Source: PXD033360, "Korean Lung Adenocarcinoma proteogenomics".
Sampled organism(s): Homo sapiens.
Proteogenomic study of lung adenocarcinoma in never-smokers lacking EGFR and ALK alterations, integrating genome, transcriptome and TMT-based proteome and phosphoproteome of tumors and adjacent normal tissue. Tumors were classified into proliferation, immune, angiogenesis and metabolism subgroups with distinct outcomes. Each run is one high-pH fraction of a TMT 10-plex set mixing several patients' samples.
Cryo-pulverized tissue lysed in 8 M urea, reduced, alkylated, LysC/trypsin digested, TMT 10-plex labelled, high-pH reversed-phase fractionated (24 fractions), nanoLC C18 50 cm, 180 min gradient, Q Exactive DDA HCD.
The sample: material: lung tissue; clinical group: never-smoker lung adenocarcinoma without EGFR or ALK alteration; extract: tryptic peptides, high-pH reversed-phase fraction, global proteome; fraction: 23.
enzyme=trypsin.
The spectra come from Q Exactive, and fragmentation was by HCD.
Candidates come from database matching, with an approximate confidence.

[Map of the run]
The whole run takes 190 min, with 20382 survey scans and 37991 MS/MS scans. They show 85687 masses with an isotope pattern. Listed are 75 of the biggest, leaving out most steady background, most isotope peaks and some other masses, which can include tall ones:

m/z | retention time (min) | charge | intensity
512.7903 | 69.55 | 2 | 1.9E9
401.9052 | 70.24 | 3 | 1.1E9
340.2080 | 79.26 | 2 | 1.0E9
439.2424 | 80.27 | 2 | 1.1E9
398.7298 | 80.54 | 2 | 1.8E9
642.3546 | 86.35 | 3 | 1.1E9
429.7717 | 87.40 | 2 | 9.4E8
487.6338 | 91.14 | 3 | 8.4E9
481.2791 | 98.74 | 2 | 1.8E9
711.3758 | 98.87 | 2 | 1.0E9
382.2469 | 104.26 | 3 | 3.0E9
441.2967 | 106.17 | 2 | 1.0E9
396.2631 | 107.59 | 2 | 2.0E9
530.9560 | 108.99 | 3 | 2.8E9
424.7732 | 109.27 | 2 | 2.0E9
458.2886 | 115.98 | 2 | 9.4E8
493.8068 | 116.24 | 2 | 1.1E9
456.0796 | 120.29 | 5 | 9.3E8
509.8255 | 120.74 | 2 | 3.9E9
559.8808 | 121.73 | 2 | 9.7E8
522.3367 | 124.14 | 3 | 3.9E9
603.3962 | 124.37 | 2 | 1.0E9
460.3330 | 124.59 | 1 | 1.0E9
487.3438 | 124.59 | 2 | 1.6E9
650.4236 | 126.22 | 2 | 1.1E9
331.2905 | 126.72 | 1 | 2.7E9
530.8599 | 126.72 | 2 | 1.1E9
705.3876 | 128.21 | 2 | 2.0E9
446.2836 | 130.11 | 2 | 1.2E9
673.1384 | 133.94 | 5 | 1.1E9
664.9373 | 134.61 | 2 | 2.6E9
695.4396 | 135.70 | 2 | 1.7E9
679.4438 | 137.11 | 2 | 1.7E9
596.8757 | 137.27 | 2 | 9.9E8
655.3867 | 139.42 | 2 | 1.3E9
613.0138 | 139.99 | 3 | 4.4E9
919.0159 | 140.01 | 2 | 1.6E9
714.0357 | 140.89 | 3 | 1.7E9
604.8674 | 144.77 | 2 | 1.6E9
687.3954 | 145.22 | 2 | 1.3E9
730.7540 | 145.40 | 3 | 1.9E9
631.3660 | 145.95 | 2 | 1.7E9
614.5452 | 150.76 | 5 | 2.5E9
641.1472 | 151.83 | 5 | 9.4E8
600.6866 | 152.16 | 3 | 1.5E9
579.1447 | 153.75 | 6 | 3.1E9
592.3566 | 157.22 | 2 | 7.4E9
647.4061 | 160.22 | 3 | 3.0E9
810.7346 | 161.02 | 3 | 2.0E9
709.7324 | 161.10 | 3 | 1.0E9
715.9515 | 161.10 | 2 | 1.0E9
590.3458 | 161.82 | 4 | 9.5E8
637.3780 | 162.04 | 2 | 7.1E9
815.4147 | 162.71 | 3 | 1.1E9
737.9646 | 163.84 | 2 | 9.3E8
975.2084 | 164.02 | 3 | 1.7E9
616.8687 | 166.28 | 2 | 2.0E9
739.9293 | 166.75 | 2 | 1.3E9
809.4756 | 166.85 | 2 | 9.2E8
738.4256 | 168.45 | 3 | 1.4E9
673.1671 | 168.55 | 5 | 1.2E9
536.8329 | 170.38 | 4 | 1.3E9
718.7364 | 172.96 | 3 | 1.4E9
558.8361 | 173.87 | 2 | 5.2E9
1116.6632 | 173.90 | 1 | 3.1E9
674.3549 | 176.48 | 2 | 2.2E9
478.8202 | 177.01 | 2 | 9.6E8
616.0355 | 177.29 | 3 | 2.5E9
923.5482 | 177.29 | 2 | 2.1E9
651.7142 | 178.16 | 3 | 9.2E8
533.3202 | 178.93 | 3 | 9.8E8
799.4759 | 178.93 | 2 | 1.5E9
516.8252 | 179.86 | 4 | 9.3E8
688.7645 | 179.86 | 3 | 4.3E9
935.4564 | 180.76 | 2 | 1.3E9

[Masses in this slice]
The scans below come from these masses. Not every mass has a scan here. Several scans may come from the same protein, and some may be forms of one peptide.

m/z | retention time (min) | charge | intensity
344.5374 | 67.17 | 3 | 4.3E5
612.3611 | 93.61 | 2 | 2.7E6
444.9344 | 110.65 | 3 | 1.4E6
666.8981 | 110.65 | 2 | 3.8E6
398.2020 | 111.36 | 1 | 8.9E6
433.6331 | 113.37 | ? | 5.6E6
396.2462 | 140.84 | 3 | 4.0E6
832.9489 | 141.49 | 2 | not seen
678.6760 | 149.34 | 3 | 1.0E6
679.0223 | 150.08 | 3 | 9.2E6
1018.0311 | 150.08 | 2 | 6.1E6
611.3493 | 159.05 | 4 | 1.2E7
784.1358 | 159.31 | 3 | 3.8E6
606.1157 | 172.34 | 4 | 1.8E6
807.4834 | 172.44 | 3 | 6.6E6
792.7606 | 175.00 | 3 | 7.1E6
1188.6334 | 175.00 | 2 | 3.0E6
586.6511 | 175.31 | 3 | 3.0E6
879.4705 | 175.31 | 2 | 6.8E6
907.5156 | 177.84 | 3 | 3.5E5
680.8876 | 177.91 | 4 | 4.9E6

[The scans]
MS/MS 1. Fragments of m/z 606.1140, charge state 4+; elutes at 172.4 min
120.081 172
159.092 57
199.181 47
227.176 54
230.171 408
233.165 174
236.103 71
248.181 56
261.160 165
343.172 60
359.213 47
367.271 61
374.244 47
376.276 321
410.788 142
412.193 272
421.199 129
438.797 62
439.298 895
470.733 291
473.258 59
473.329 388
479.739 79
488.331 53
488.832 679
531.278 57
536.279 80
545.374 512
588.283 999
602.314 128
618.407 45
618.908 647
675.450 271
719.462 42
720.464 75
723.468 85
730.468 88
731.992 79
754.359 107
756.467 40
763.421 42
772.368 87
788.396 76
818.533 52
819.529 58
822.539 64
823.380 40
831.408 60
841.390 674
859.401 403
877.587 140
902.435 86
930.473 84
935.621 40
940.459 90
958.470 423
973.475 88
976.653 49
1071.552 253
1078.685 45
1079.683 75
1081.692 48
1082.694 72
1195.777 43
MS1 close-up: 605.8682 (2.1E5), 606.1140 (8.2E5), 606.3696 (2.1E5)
Annotation: 376.276 y(1); 367.271 y(2)^2; 410.788 y(3)^2; 877.587 y(4); 439.298 y(4)^2; 976.653 y(5); 488.832 y(5)^2; 545.374 y(6)^2; 618.908 y(7)^2; 675.450 y(8)^2; 731.992 y(9)^2; 488.331 y(9)^3; 359.213 b(1); 473.258 b(2); 588.283 b(3); 772.368 b(5); 859.401 b(6); 958.470 b(7); 1071.552 b(8); 754.359 b(5)-H2O; 841.390 b(6)-H2O; 940.459 b(7)-H2O; 831.408 a(6); 930.473 a(7); 199.181 internal-LL-CO; 227.176 internal-LL; 233.165 internal-LF-CO; 261.160 internal-LF; 374.244 internal-LLF; 120.081 immonium F; 230.171 tag ion
Proposed peptide: [+229.1629]-ENDPSSVLLFLVGSK[+229.1629]K[+229.1629] isolated at M+1, 0.99
Protein: Ras-related protein Rab-34 (RAB34, Q9BZG1)

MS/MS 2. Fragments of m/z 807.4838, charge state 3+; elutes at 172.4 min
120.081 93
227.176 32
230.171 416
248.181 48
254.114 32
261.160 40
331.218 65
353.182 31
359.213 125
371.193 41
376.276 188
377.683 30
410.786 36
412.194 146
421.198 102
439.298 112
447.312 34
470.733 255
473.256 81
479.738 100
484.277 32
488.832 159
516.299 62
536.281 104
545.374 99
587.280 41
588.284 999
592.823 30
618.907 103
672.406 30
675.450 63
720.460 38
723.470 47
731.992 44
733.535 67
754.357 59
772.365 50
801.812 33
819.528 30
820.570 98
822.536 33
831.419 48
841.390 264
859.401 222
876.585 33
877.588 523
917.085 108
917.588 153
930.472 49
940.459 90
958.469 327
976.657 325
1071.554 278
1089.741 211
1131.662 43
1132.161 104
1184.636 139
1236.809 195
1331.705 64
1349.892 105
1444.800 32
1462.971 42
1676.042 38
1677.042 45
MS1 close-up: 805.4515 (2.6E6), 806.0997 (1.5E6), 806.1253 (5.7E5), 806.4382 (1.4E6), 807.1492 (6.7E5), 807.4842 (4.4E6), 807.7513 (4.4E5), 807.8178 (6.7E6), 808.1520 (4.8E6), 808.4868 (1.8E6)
Annotation: 376.276 y(1); 733.535 y(2); 820.570 y(3); 410.786 y(3)^2; 877.588 y(4); 439.298 y(4)^2; 976.657 y(5); 488.832 y(5)^2; 1089.741 y(6); 545.374 y(6)^2; 1236.809 y(7); 618.907 y(7)^2; 1349.892 y(8); 675.450 y(8)^2; 1462.971 y(9); 731.992 y(9)^2; 917.085 y(13)^2; 359.213 b(1); 473.256 b(2); 588.284 b(3); 772.365 b(5); 859.401 b(6); 958.469 b(7); 1071.554 b(8); 1184.636 b(9); 1331.705 b(10); 1444.800 b(11); 754.357 b(5)-H2O; 841.390 b(6)-H2O; 940.459 b(7)-H2O; 331.218 a(1); 930.472 a(7); 801.812 precursor-NH3^3; 227.176 internal-LL; 261.160 internal-LF; 371.193 internal-PSSV; 484.277 internal-PSSVL; 120.081 immonium F; 230.171 tag ion; 917.588 y(13)^2 isotope
Proposed peptide: [+229.1629]-ENDPSSVLLFLVGSK[+229.1629]K[+229.1629], 0.99
Protein: Ras-related protein Rab-34 (RAB34, Q9BZG1)

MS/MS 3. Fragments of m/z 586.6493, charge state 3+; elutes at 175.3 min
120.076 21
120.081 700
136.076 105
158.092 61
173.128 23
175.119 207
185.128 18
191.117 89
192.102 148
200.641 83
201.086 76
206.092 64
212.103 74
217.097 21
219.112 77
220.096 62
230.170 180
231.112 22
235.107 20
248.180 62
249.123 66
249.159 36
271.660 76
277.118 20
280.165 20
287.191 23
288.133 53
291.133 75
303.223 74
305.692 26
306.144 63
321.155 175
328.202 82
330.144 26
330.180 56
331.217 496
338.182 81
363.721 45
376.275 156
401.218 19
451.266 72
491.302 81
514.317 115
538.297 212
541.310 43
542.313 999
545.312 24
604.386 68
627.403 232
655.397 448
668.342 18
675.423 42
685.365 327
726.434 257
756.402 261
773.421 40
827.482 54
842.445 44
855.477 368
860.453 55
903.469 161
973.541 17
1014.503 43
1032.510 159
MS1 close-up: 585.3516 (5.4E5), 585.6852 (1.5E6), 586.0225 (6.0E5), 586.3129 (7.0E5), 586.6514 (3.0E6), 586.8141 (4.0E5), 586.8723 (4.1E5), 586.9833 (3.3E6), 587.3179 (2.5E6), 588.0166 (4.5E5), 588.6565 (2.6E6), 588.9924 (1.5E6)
Annotation: 175.119 y(1); 338.182 y(2); 451.266 y(3); 538.297 y(4); 685.365 y(5); 756.402 y(6); 903.469 y(7); 1032.510 y(8); 331.217 b(1); 542.313 b(3); 655.397 b(4); 726.434 b(5); 855.477 b(6); 158.092 y(1)-NH3; 321.155 y(2)-NH3; 668.342 y(5)-NH3; 1014.503 y(8)-H2O; 303.223 a(1); 514.317 a(3); 627.403 a(4); 827.482 a(6); 185.128 internal-LA; 191.117 internal-FA-CO; 201.086 internal-AE; 212.103 internal-PN; 217.097 internal-FS-H2O; 219.112 internal-FA; 235.107 internal-FS; 249.123 internal-EF-CO; 277.118 internal-EF; 288.133 internal-AFS-H2O; 306.144 internal-AFS; 120.081 immonium F; 136.076 immonium Y; 230.170 tag ion
Proposed peptide: [+229.1629]-TPNLAEFAFSLYR, 0.99
Protein: Alpha-1-antitrypsin (SERPINA1, P01009)

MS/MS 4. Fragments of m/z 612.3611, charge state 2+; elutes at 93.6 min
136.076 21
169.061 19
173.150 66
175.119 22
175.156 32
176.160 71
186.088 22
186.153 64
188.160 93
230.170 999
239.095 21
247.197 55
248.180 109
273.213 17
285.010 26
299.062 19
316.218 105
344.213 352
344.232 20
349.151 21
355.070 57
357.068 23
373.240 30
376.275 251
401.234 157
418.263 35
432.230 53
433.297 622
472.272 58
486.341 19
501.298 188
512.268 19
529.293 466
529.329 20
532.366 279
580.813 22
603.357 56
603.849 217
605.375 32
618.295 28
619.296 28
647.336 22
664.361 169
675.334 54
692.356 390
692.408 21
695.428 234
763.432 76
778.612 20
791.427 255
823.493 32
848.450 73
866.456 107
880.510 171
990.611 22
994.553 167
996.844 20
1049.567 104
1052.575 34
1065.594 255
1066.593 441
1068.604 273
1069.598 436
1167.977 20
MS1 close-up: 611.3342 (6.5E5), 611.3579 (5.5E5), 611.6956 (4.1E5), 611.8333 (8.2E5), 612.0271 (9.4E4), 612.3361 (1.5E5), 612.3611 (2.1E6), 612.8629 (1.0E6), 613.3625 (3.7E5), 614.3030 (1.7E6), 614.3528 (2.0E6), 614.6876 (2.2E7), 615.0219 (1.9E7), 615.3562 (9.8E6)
Annotation: 376.275 y(1); 433.297 y(2); 532.366 y(3); 695.428 y(4); 823.493 y(5); 880.510 y(6); 344.213 b(1); 401.234 b(2); 529.293 b(3); 692.356 b(4); 791.427 b(5); 848.450 b(6); 512.268 b(3)-NH3; 675.334 b(4)-NH3; 316.218 a(1); 373.240 a(2); 501.298 a(3); 664.361 a(4); 763.432 a(5); 603.357 precursor-H2O^2; 603.849 precursor-NH3^2; 186.088 internal-GQ; 349.151 internal-GQY; 136.076 immonium Y; 230.170 tag ion
Proposed peptide: [+229.1629]-NGQYVGK[+229.1629], 0.99
Protein: Pyruvate dehydrogenase phosphatase regulatory subunit, mitochondrial (PDPR, Q8NCN5)

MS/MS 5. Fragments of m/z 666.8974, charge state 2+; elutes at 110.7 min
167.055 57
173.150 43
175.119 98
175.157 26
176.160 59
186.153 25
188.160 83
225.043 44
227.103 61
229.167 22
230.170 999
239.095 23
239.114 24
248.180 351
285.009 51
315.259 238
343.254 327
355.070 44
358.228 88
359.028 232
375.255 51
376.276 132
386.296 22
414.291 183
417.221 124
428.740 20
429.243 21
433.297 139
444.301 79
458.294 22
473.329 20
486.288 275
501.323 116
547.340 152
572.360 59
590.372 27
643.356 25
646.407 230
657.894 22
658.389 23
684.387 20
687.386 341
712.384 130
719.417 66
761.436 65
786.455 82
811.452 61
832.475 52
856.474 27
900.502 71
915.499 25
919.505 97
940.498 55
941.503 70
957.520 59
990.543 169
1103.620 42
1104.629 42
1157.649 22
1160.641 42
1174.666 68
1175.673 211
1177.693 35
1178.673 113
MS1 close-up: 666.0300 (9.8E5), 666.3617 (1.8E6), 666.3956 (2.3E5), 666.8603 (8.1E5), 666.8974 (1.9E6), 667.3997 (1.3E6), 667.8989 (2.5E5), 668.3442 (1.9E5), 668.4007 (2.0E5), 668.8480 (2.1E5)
Annotation: 376.276 y(1); 433.297 y(2); 547.340 y(3); 646.407 y(4); 761.436 y(5); 832.475 y(6); 919.505 y(7); 990.543 y(8); 343.254 b(1); 414.291 b(2); 501.323 b(3); 572.360 b(4); 687.386 b(5); 786.455 b(6); 900.502 b(7); 957.520 b(8); 940.498 b(8)-NH3; 315.259 a(1); 386.296 a(2); 473.329 a(3); 657.894 precursor-H2O^2; 658.389 precursor-NH3^2; 230.170 tag ion
Proposed peptide: [+229.1629]-LASADVNGK[+229.1629], 0.99
Protein: WD repeat-containing protein 11 (WDR11, Q9BZH6)

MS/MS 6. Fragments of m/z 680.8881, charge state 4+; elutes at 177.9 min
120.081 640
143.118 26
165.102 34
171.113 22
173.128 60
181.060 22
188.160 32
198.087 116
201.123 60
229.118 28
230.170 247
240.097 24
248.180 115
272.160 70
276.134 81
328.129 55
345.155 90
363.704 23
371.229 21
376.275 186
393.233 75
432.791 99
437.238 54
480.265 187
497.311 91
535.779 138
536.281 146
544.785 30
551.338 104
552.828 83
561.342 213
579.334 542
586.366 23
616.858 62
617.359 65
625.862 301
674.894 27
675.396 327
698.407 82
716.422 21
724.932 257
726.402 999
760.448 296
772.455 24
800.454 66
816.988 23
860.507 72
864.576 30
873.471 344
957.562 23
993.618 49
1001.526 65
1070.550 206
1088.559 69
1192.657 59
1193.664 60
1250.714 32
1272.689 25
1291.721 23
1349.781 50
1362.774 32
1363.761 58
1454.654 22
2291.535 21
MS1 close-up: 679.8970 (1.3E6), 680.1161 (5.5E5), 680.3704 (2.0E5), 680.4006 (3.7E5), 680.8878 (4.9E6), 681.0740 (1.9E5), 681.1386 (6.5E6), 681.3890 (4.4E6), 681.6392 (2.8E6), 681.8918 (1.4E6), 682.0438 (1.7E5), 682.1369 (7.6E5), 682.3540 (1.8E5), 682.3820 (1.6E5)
Annotation: 376.275 y(1); 864.576 y(3); 432.791 y(3)^2; 993.618 y(4); 497.311 y(4)^2; 561.342 y(5)^2; 1250.714 y(6); 625.862 y(6)^2; 1349.781 y(7); 675.396 y(7)^2; 724.932 y(8)^2; 760.448 y(9)^2; 816.988 y(10)^2; 860.507 y(11)^2; 393.233 b(1); 480.265 b(2); 579.334 b(3); 726.402 b(4); 873.471 b(5); 1001.526 b(6); 1088.559 b(7); 1272.689 b(9); 552.828 y(5)-NH3^2; 616.858 y(6)-H2O^2; 716.422 y(8)-NH3^2; 1070.550 b(7)-H2O; 551.338 a(3); 698.407 a(4); 143.118 internal-AV-CO; 171.113 internal-AV; 173.128 internal-SL-CO; 201.123 internal-SL; 229.118 internal-VE; 272.160 internal-SLA; 276.134 internal-FQ; 371.229 internal-SLAV; 120.081 immonium F; 230.170 tag ion; 617.359 y(6)-H2O^2 isotope
Proposed peptide: [+229.1629]-YSVFFQSLAVVEQEMK[+229.1629]K[+229.1629], 0.99
Protein: 26S proteasome non-ATPase regulatory subunit 6 (PSMD6, Q15008)

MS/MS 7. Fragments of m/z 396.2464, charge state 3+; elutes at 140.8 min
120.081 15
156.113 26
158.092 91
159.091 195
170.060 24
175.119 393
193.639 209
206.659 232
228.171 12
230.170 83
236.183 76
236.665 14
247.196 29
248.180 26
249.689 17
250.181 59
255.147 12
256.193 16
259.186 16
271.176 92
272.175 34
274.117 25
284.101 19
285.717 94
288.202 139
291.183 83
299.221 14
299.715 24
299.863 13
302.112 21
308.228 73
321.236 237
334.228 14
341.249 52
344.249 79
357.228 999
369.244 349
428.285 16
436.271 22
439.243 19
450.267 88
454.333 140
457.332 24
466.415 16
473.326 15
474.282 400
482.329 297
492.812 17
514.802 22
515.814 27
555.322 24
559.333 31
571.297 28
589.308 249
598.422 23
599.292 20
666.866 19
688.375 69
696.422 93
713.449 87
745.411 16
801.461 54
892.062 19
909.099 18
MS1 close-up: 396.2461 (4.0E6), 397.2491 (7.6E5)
Annotation: 175.119 y(1); 288.202 y(2); 474.282 y(3); 589.308 y(4); 688.375 y(5); 801.461 y(6); 193.639 b(1)^2; 250.181 b(2)^2; 598.422 b(3); 299.715 b(3)^2; 713.449 b(4); 357.228 b(4)^2; 450.267 b(5)^2; 158.092 y(1)-NH3; 271.176 y(2)-NH3; 571.297 y(4)-H2O; 482.329 b(2)-NH3; 696.422 b(4)-NH3; 274.117 internal-DW-CO; 302.112 internal-DW; 159.091 immonium W; 230.170 tag ion
Proposed peptide: [+229.1629]-RLVDWLR, 0.99
Protein: AP-5 complex subunit zeta-1 (AP5Z1, O43299)

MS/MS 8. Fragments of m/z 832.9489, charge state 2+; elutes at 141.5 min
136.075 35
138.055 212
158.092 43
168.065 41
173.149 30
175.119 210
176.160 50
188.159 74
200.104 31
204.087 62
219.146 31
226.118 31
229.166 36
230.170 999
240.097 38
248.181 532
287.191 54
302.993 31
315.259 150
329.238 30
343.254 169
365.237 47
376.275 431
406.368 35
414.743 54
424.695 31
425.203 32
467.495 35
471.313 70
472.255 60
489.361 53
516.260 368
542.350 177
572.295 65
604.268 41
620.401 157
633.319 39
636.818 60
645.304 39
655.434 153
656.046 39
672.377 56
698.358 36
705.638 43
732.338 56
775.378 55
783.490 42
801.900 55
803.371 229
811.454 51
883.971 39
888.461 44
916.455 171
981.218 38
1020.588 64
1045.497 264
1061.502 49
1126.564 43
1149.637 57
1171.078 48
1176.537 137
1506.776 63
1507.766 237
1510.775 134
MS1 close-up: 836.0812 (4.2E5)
Annotation: 376.275 y(1); 489.361 y(2); 620.401 y(3); 1020.588 y(7); 1149.637 y(8); 287.191 b(1); 516.260 b(3); 645.304 b(4); 732.338 b(5); 803.371 b(6); 916.455 b(7); 1045.497 b(8); 1176.537 b(9); 775.378 a(6); 888.461 a(7); 230.170 tag ion
Proposed peptide: [+229.1629]-GNDESAIEMIK[+229.1629], 0.99
Protein: WD repeat-containing protein 11 (WDR11, Q9BZH6)

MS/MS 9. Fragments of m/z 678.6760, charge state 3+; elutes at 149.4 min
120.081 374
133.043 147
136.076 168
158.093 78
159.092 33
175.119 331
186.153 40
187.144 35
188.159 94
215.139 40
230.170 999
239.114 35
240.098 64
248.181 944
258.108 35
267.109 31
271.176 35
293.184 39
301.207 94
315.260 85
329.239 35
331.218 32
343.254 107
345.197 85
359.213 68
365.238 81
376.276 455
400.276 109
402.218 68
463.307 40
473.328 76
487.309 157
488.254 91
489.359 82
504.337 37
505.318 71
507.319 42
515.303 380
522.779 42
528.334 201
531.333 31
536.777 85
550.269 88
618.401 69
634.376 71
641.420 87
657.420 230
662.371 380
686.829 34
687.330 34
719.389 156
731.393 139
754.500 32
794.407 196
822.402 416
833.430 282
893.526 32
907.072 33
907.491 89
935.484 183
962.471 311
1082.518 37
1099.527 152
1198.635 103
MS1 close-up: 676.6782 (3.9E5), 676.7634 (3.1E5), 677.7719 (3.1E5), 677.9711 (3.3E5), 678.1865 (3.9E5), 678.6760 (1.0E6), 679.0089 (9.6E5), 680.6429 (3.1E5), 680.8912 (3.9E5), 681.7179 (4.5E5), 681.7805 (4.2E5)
Annotation: 175.119 y(1); 719.389 y(6); 833.430 y(7); 962.471 y(8); 1099.527 y(9); 550.269 y(9)^2; 345.197 b(1); 402.218 b(2); 515.303 b(3); 662.371 b(4); 822.402 b(5); 935.484 b(6); 536.777 b(7)^2; 686.829 b(10)^2; 158.093 y(1)-NH3; 271.176 y(2)-NH3; 487.309 a(3); 634.376 a(4); 794.407 a(5); 907.491 a(6); 488.254 internal-C[+57.0215]ITL; 120.081 immonium F; 133.043 immonium C(cam); 230.170 tag ion; 687.330 b(10)^2 isotope
Proposed peptide: [+229.1629]-DGLFC[+57.0215]LHENGC[+57.0215]ITLR, 0.99
Protein: WD repeat-containing protein 11 (WDR11, Q9BZH6)

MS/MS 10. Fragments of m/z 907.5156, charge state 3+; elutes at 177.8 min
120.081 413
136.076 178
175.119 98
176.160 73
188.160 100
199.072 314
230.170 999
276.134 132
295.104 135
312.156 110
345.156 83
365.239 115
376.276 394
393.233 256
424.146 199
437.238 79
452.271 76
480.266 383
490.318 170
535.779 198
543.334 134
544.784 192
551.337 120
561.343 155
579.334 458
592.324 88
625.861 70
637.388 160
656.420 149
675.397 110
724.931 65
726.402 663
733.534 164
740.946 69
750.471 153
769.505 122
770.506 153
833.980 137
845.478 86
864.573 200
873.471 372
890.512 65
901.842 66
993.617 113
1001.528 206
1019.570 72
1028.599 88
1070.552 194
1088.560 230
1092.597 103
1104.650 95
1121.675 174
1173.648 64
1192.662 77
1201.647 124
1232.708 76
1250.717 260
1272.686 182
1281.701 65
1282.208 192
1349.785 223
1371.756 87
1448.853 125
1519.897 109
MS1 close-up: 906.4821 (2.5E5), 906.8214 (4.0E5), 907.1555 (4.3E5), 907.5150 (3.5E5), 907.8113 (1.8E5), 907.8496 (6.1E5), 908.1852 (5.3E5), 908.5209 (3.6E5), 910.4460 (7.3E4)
The same neutral mass as scan 6, in a different charge state and at about the same time. The peaks in common include that scan's y(3), y(4), y(5)^2, y(6), y(6)^2, y(7), y(7)^2 and y(8)^2.
Annotation: 376.276 y(1); 733.534 y(2); 864.573 y(3); 993.617 y(4); 1121.675 y(5); 561.343 y(5)^2; 1250.717 y(6); 625.861 y(6)^2; 1349.785 y(7); 675.397 y(7)^2; 1448.853 y(8); 724.931 y(8)^2; 1519.897 y(9); 393.233 b(1); 480.266 b(2); 579.334 b(3); 726.402 b(4); 873.471 b(5); 1001.528 b(6); 1088.560 b(7); 1201.647 b(8); 1272.686 b(9); 1371.756 b(10); 1104.650 y(5)-NH3; 1232.708 y(6)-H2O; 1070.552 b(7)-H2O; 365.239 a(1); 452.271 a(2); 551.337 a(3); 845.478 a(5); 1173.648 a(8); 901.842 precursor-NH3^3; 276.134 internal-FQ; 120.081 immonium F; 136.076 immonium Y; 230.170 tag ion
Proposed peptide: [+229.1629]-YSVFFQSLAVVEQEMK[+229.1629]K[+229.1629], 0.99
Protein: 26S proteasome non-ATPase regulatory subunit 6 (PSMD6, Q15008)

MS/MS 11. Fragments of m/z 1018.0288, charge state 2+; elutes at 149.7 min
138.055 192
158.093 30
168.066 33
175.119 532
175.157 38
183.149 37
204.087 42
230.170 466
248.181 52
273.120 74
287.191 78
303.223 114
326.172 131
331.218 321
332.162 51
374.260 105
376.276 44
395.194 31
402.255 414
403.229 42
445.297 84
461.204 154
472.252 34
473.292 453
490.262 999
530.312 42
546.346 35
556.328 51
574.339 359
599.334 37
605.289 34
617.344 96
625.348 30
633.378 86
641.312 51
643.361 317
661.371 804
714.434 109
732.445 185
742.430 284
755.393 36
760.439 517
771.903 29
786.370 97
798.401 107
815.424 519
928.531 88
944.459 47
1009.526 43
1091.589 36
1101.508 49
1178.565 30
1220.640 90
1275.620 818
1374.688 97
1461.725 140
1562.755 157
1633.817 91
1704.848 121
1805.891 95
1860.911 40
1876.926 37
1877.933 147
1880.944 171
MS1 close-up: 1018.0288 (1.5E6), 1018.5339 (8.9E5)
Annotation: 175.119 y(1); 403.229 y(3); 490.262 y(4); 605.289 y(5); 815.424 y(7); 944.459 y(8); 1178.565 y(10); 1275.620 y(11); 1374.688 y(12); 1461.725 y(13); 1562.755 y(14); 1633.817 y(15); 1704.848 y(16); 331.218 b(1); 402.255 b(2); 473.292 b(3); 574.339 b(4); 661.371 b(5); 760.439 b(6); 928.531 b(8); 1091.589 b(9); 1220.640 b(10); 158.093 y(1)-NH3; 273.120 y(2)-NH3; 472.252 y(4)-H2O; 798.401 y(7)-NH3; 556.328 b(4)-H2O; 643.361 b(5)-H2O; 742.430 b(6)-H2O; 303.223 a(1); 374.260 a(2); 445.297 a(3); 546.346 a(4); 633.378 a(5); 732.445 a(6); 1009.526 precursor-NH3^2; 326.172 internal-PLD; 332.162 internal-PAY; 461.204 internal-PAYE; 641.312 internal-PLDSLD; 230.170 tag ion
Proposed peptide: [+229.1629]-TAATSVPAYEPLDSLDR, 0.99
Protein: RNA-binding protein 15 (RBM15, Q96T37)

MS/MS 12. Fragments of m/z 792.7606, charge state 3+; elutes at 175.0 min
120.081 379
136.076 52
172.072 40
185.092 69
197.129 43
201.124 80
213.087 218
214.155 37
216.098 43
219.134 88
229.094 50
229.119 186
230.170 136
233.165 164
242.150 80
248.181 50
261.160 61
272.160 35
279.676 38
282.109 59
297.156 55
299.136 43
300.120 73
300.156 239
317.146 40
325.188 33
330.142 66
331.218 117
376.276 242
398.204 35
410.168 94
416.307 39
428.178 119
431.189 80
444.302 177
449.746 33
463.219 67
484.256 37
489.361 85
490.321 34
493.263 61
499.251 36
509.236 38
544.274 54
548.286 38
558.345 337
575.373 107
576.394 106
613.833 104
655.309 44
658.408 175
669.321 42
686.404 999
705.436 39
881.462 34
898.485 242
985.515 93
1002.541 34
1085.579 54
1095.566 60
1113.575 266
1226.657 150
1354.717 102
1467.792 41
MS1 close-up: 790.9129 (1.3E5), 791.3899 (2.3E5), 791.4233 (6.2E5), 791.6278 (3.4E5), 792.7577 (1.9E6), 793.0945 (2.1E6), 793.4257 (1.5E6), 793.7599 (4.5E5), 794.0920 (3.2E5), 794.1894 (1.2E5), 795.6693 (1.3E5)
Annotation: 219.134 y(2); 331.218 b(1); 444.302 b(2); 558.345 b(3); 686.404 b(4); 898.485 b(6); 985.515 b(7); 1113.575 b(8); 1226.657 b(9); 1354.717 b(10); 1467.792 b(11); 201.124 y(2)-H2O; 881.462 b(6)-NH3; 1095.566 b(8)-H2O; 416.307 a(2); 658.408 a(4); 1085.579 a(8); 172.072 internal-GN; 185.092 internal-PD-CO; 213.087 internal-PD; 214.155 internal-QL-CO; 216.098 internal-SQ; 229.094 internal-GNG; 233.165 internal-LF-CO; 242.150 internal-QL; 261.160 internal-LF; 282.109 internal-PDS-H2O; 300.120 internal-PDS; 330.142 internal-TGNG; 428.178 internal-QPDS; 669.321 internal-PDSQLQ; 120.081 immonium F; 230.170 tag ion
Proposed peptide: [+229.1629]-TLNQPDSQLQLTTGNGLFLS, 0.99
Protein: Alpha-1-antitrypsin (SERPINA1, P01009)

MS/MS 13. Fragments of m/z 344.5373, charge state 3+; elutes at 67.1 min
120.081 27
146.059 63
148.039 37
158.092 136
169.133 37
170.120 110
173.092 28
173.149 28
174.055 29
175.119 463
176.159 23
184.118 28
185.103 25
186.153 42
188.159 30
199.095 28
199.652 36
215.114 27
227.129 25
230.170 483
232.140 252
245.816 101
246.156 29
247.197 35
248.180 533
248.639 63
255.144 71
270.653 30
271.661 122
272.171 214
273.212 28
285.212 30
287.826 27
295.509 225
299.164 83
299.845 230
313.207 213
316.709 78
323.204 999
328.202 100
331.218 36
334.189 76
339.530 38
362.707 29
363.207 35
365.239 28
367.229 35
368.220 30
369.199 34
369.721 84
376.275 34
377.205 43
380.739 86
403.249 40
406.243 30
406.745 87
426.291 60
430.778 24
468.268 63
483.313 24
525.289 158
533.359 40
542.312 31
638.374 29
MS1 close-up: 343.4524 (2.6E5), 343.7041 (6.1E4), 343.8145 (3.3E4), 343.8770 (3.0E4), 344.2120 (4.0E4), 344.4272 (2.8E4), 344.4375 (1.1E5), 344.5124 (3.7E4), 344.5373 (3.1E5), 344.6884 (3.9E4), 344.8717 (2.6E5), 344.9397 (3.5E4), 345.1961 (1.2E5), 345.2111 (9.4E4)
Annotation: 175.119 y(1); 272.171 y(2); 542.312 y(5); 271.661 y(5)^2; 328.202 y(6)^2; 377.205 b(1); 158.092 y(1)-NH3; 255.144 y(2)-NH3; 468.268 y(4)-NH3; 525.289 y(5)-NH3; 638.374 y(6)-NH3; 426.291 b(2)-CH4SO; 483.313 b(3)-CH4SO; 323.204 precursor-CH4SO^3; 230.170 tag ion
Proposed peptide: [+229.1629]-M[+15.9949]LGGRPR, 0.60 or something else, 0.40
Protein: Follistatin-related protein 3 (FSTL3, O95633), if the peptide is right

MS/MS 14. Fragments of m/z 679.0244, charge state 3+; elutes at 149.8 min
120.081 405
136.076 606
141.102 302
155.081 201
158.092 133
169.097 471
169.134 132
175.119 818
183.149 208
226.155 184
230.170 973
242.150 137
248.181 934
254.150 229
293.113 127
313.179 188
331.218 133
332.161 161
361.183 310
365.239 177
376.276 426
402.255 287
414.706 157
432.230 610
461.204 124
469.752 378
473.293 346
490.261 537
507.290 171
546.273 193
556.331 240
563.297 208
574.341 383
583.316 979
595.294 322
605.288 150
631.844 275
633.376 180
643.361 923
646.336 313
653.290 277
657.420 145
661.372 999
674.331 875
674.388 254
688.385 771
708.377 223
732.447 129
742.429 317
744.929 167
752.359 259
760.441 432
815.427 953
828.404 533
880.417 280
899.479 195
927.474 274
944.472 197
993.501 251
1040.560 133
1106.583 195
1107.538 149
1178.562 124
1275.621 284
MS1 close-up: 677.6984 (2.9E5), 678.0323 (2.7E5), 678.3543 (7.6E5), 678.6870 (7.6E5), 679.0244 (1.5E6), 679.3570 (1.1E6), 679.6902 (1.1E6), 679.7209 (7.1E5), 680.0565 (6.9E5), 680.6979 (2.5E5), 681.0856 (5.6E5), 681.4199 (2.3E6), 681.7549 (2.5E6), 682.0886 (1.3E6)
Same neutral mass as scan 11, at another charge and at about the same time. The peaks in common include scan 11's b(6), y(1), y(4), y(5), y(7), y(8), y(10) and y(11).
Annotation: 175.119 y(1); 490.261 y(4); 605.288 y(5); 815.427 y(7); 944.472 y(8); 1107.538 y(9); 1178.562 y(10); 1275.621 y(11); 331.218 b(1); 402.255 b(2); 473.293 b(3); 574.341 b(4); 661.372 b(5); 760.441 b(6); 158.092 y(1)-NH3; 556.331 b(4)-H2O; 643.361 b(5)-H2O; 742.429 b(6)-H2O; 633.376 a(5); 732.447 a(6); 332.161 internal-PAY; 461.204 internal-PAYE; 136.076 immonium Y; 230.170 tag ion
Proposed peptide: [+229.1629]-TAATSVPAYEPLDSLDR, 0.99
Protein: RNA-binding protein 15 (RBM15, Q96T37)

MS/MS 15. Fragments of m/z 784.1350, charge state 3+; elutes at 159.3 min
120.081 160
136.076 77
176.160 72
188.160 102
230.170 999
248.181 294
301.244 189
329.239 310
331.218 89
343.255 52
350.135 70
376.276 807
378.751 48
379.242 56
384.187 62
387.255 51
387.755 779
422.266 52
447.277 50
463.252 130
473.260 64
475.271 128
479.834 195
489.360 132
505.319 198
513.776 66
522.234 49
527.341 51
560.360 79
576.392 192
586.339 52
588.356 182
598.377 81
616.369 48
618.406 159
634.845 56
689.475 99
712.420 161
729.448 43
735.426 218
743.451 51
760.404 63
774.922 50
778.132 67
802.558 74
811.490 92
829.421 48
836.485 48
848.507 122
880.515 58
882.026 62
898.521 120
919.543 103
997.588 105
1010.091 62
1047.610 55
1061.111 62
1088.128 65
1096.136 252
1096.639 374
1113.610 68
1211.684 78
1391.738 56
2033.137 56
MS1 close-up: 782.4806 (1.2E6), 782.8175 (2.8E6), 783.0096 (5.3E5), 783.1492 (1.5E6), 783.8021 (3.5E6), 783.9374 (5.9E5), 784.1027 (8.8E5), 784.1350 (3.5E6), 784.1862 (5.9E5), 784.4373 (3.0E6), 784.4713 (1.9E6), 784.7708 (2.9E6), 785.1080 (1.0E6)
Annotation: 376.276 y(1); 489.360 y(2); 576.392 y(3); 689.475 y(4); 802.558 y(5); 479.834 y(6)^2; 1010.091 y(16)^2; 331.218 b(1); 475.271 b(3); 588.356 b(4); 735.426 b(5); 848.507 b(6); 919.543 b(7); 1047.610 b(8); 1391.738 b(11); 447.277 a(3); 560.360 a(4); 778.132 precursor-NH3^3; 120.081 immonium F; 230.170 tag ion
Proposed peptide: [+229.1629]-TGSIFLAQTQDRLISLK[+229.1629] isolated at M+1, 0.99
Protein: Pyruvate dehydrogenase phosphatase regulatory subunit, mitochondrial (PDPR, Q8NCN5)

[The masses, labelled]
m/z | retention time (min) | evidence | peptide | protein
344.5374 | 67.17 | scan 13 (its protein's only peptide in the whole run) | [+229.1629]-M[+15.9949]LGGRPR (uncertain) | FSTL3, if the peptide is right (rests on one peptide)
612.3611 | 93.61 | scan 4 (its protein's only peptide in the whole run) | [+229.1629]-NGQYVGK[+229.1629] | PDPR (rests on one peptide)
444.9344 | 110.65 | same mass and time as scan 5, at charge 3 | [+229.1629]-LASADVNGK[+229.1629] | WDR11
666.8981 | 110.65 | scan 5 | [+229.1629]-LASADVNGK[+229.1629] | WDR11
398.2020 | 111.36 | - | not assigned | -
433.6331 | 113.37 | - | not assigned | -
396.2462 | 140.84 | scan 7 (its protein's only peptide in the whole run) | [+229.1629]-RLVDWLR | AP5Z1 (rests on one peptide)
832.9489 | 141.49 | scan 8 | [+229.1629]-GNDESAIEMIK[+229.1629] | WDR11
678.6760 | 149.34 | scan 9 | [+229.1629]-DGLFC[+57.0215]LHENGC[+57.0215]ITLR | WDR11
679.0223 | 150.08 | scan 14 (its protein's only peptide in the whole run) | [+229.1629]-TAATSVPAYEPLDSLDR | RBM15 (rests on one peptide)
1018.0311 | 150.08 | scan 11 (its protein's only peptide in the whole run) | [+229.1629]-TAATSVPAYEPLDSLDR | RBM15 (rests on one peptide)
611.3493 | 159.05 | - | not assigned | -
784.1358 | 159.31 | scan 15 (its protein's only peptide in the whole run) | [+229.1629]-TGSIFLAQTQDRLISLK[+229.1629] isolated at M+1 | PDPR (rests on one peptide)
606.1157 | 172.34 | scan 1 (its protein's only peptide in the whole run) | [+229.1629]-ENDPSSVLLFLVGSK[+229.1629]K[+229.1629] isolated at M+1 | RAB34 (rests on one peptide)
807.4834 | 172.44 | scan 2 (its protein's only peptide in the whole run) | [+229.1629]-ENDPSSVLLFLVGSK[+229.1629]K[+229.1629] | RAB34 (rests on one peptide)
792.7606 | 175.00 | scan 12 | [+229.1629]-TLNQPDSQLQLTTGNGLFLS | SERPINA1
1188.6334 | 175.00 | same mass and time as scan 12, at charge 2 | [+229.1629]-TLNQPDSQLQLTTGNGLFLS | SERPINA1
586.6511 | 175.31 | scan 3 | [+229.1629]-TPNLAEFAFSLYR | SERPINA1
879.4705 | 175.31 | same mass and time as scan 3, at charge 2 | [+229.1629]-TPNLAEFAFSLYR | SERPINA1
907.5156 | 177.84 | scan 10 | [+229.1629]-YSVFFQSLAVVEQEMK[+229.1629]K[+229.1629] | PSMD6
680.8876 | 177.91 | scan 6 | [+229.1629]-YSVFFQSLAVVEQEMK[+229.1629]K[+229.1629] | PSMD6

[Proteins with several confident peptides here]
- Scans 3 and 12: 2 peptides of Alpha-1-antitrypsin (SERPINA1, P01009). These scans cover residues 51-63 and 126-145 of its 418 residues.
- Scans 4 and 15: 2 peptides of Pyruvate dehydrogenase phosphatase regulatory subunit, mitochondrial (PDPR, Q8NCN5). These scans cover residues 125-141 and 792-798 of its 879 residues.
- Scans 5, 8 and 9: 3 peptides of WD repeat-containing protein 11 (WDR11, Q9BZH6). These scans cover residues 86-94, 301-315 and 565-575 of its 1224 residues.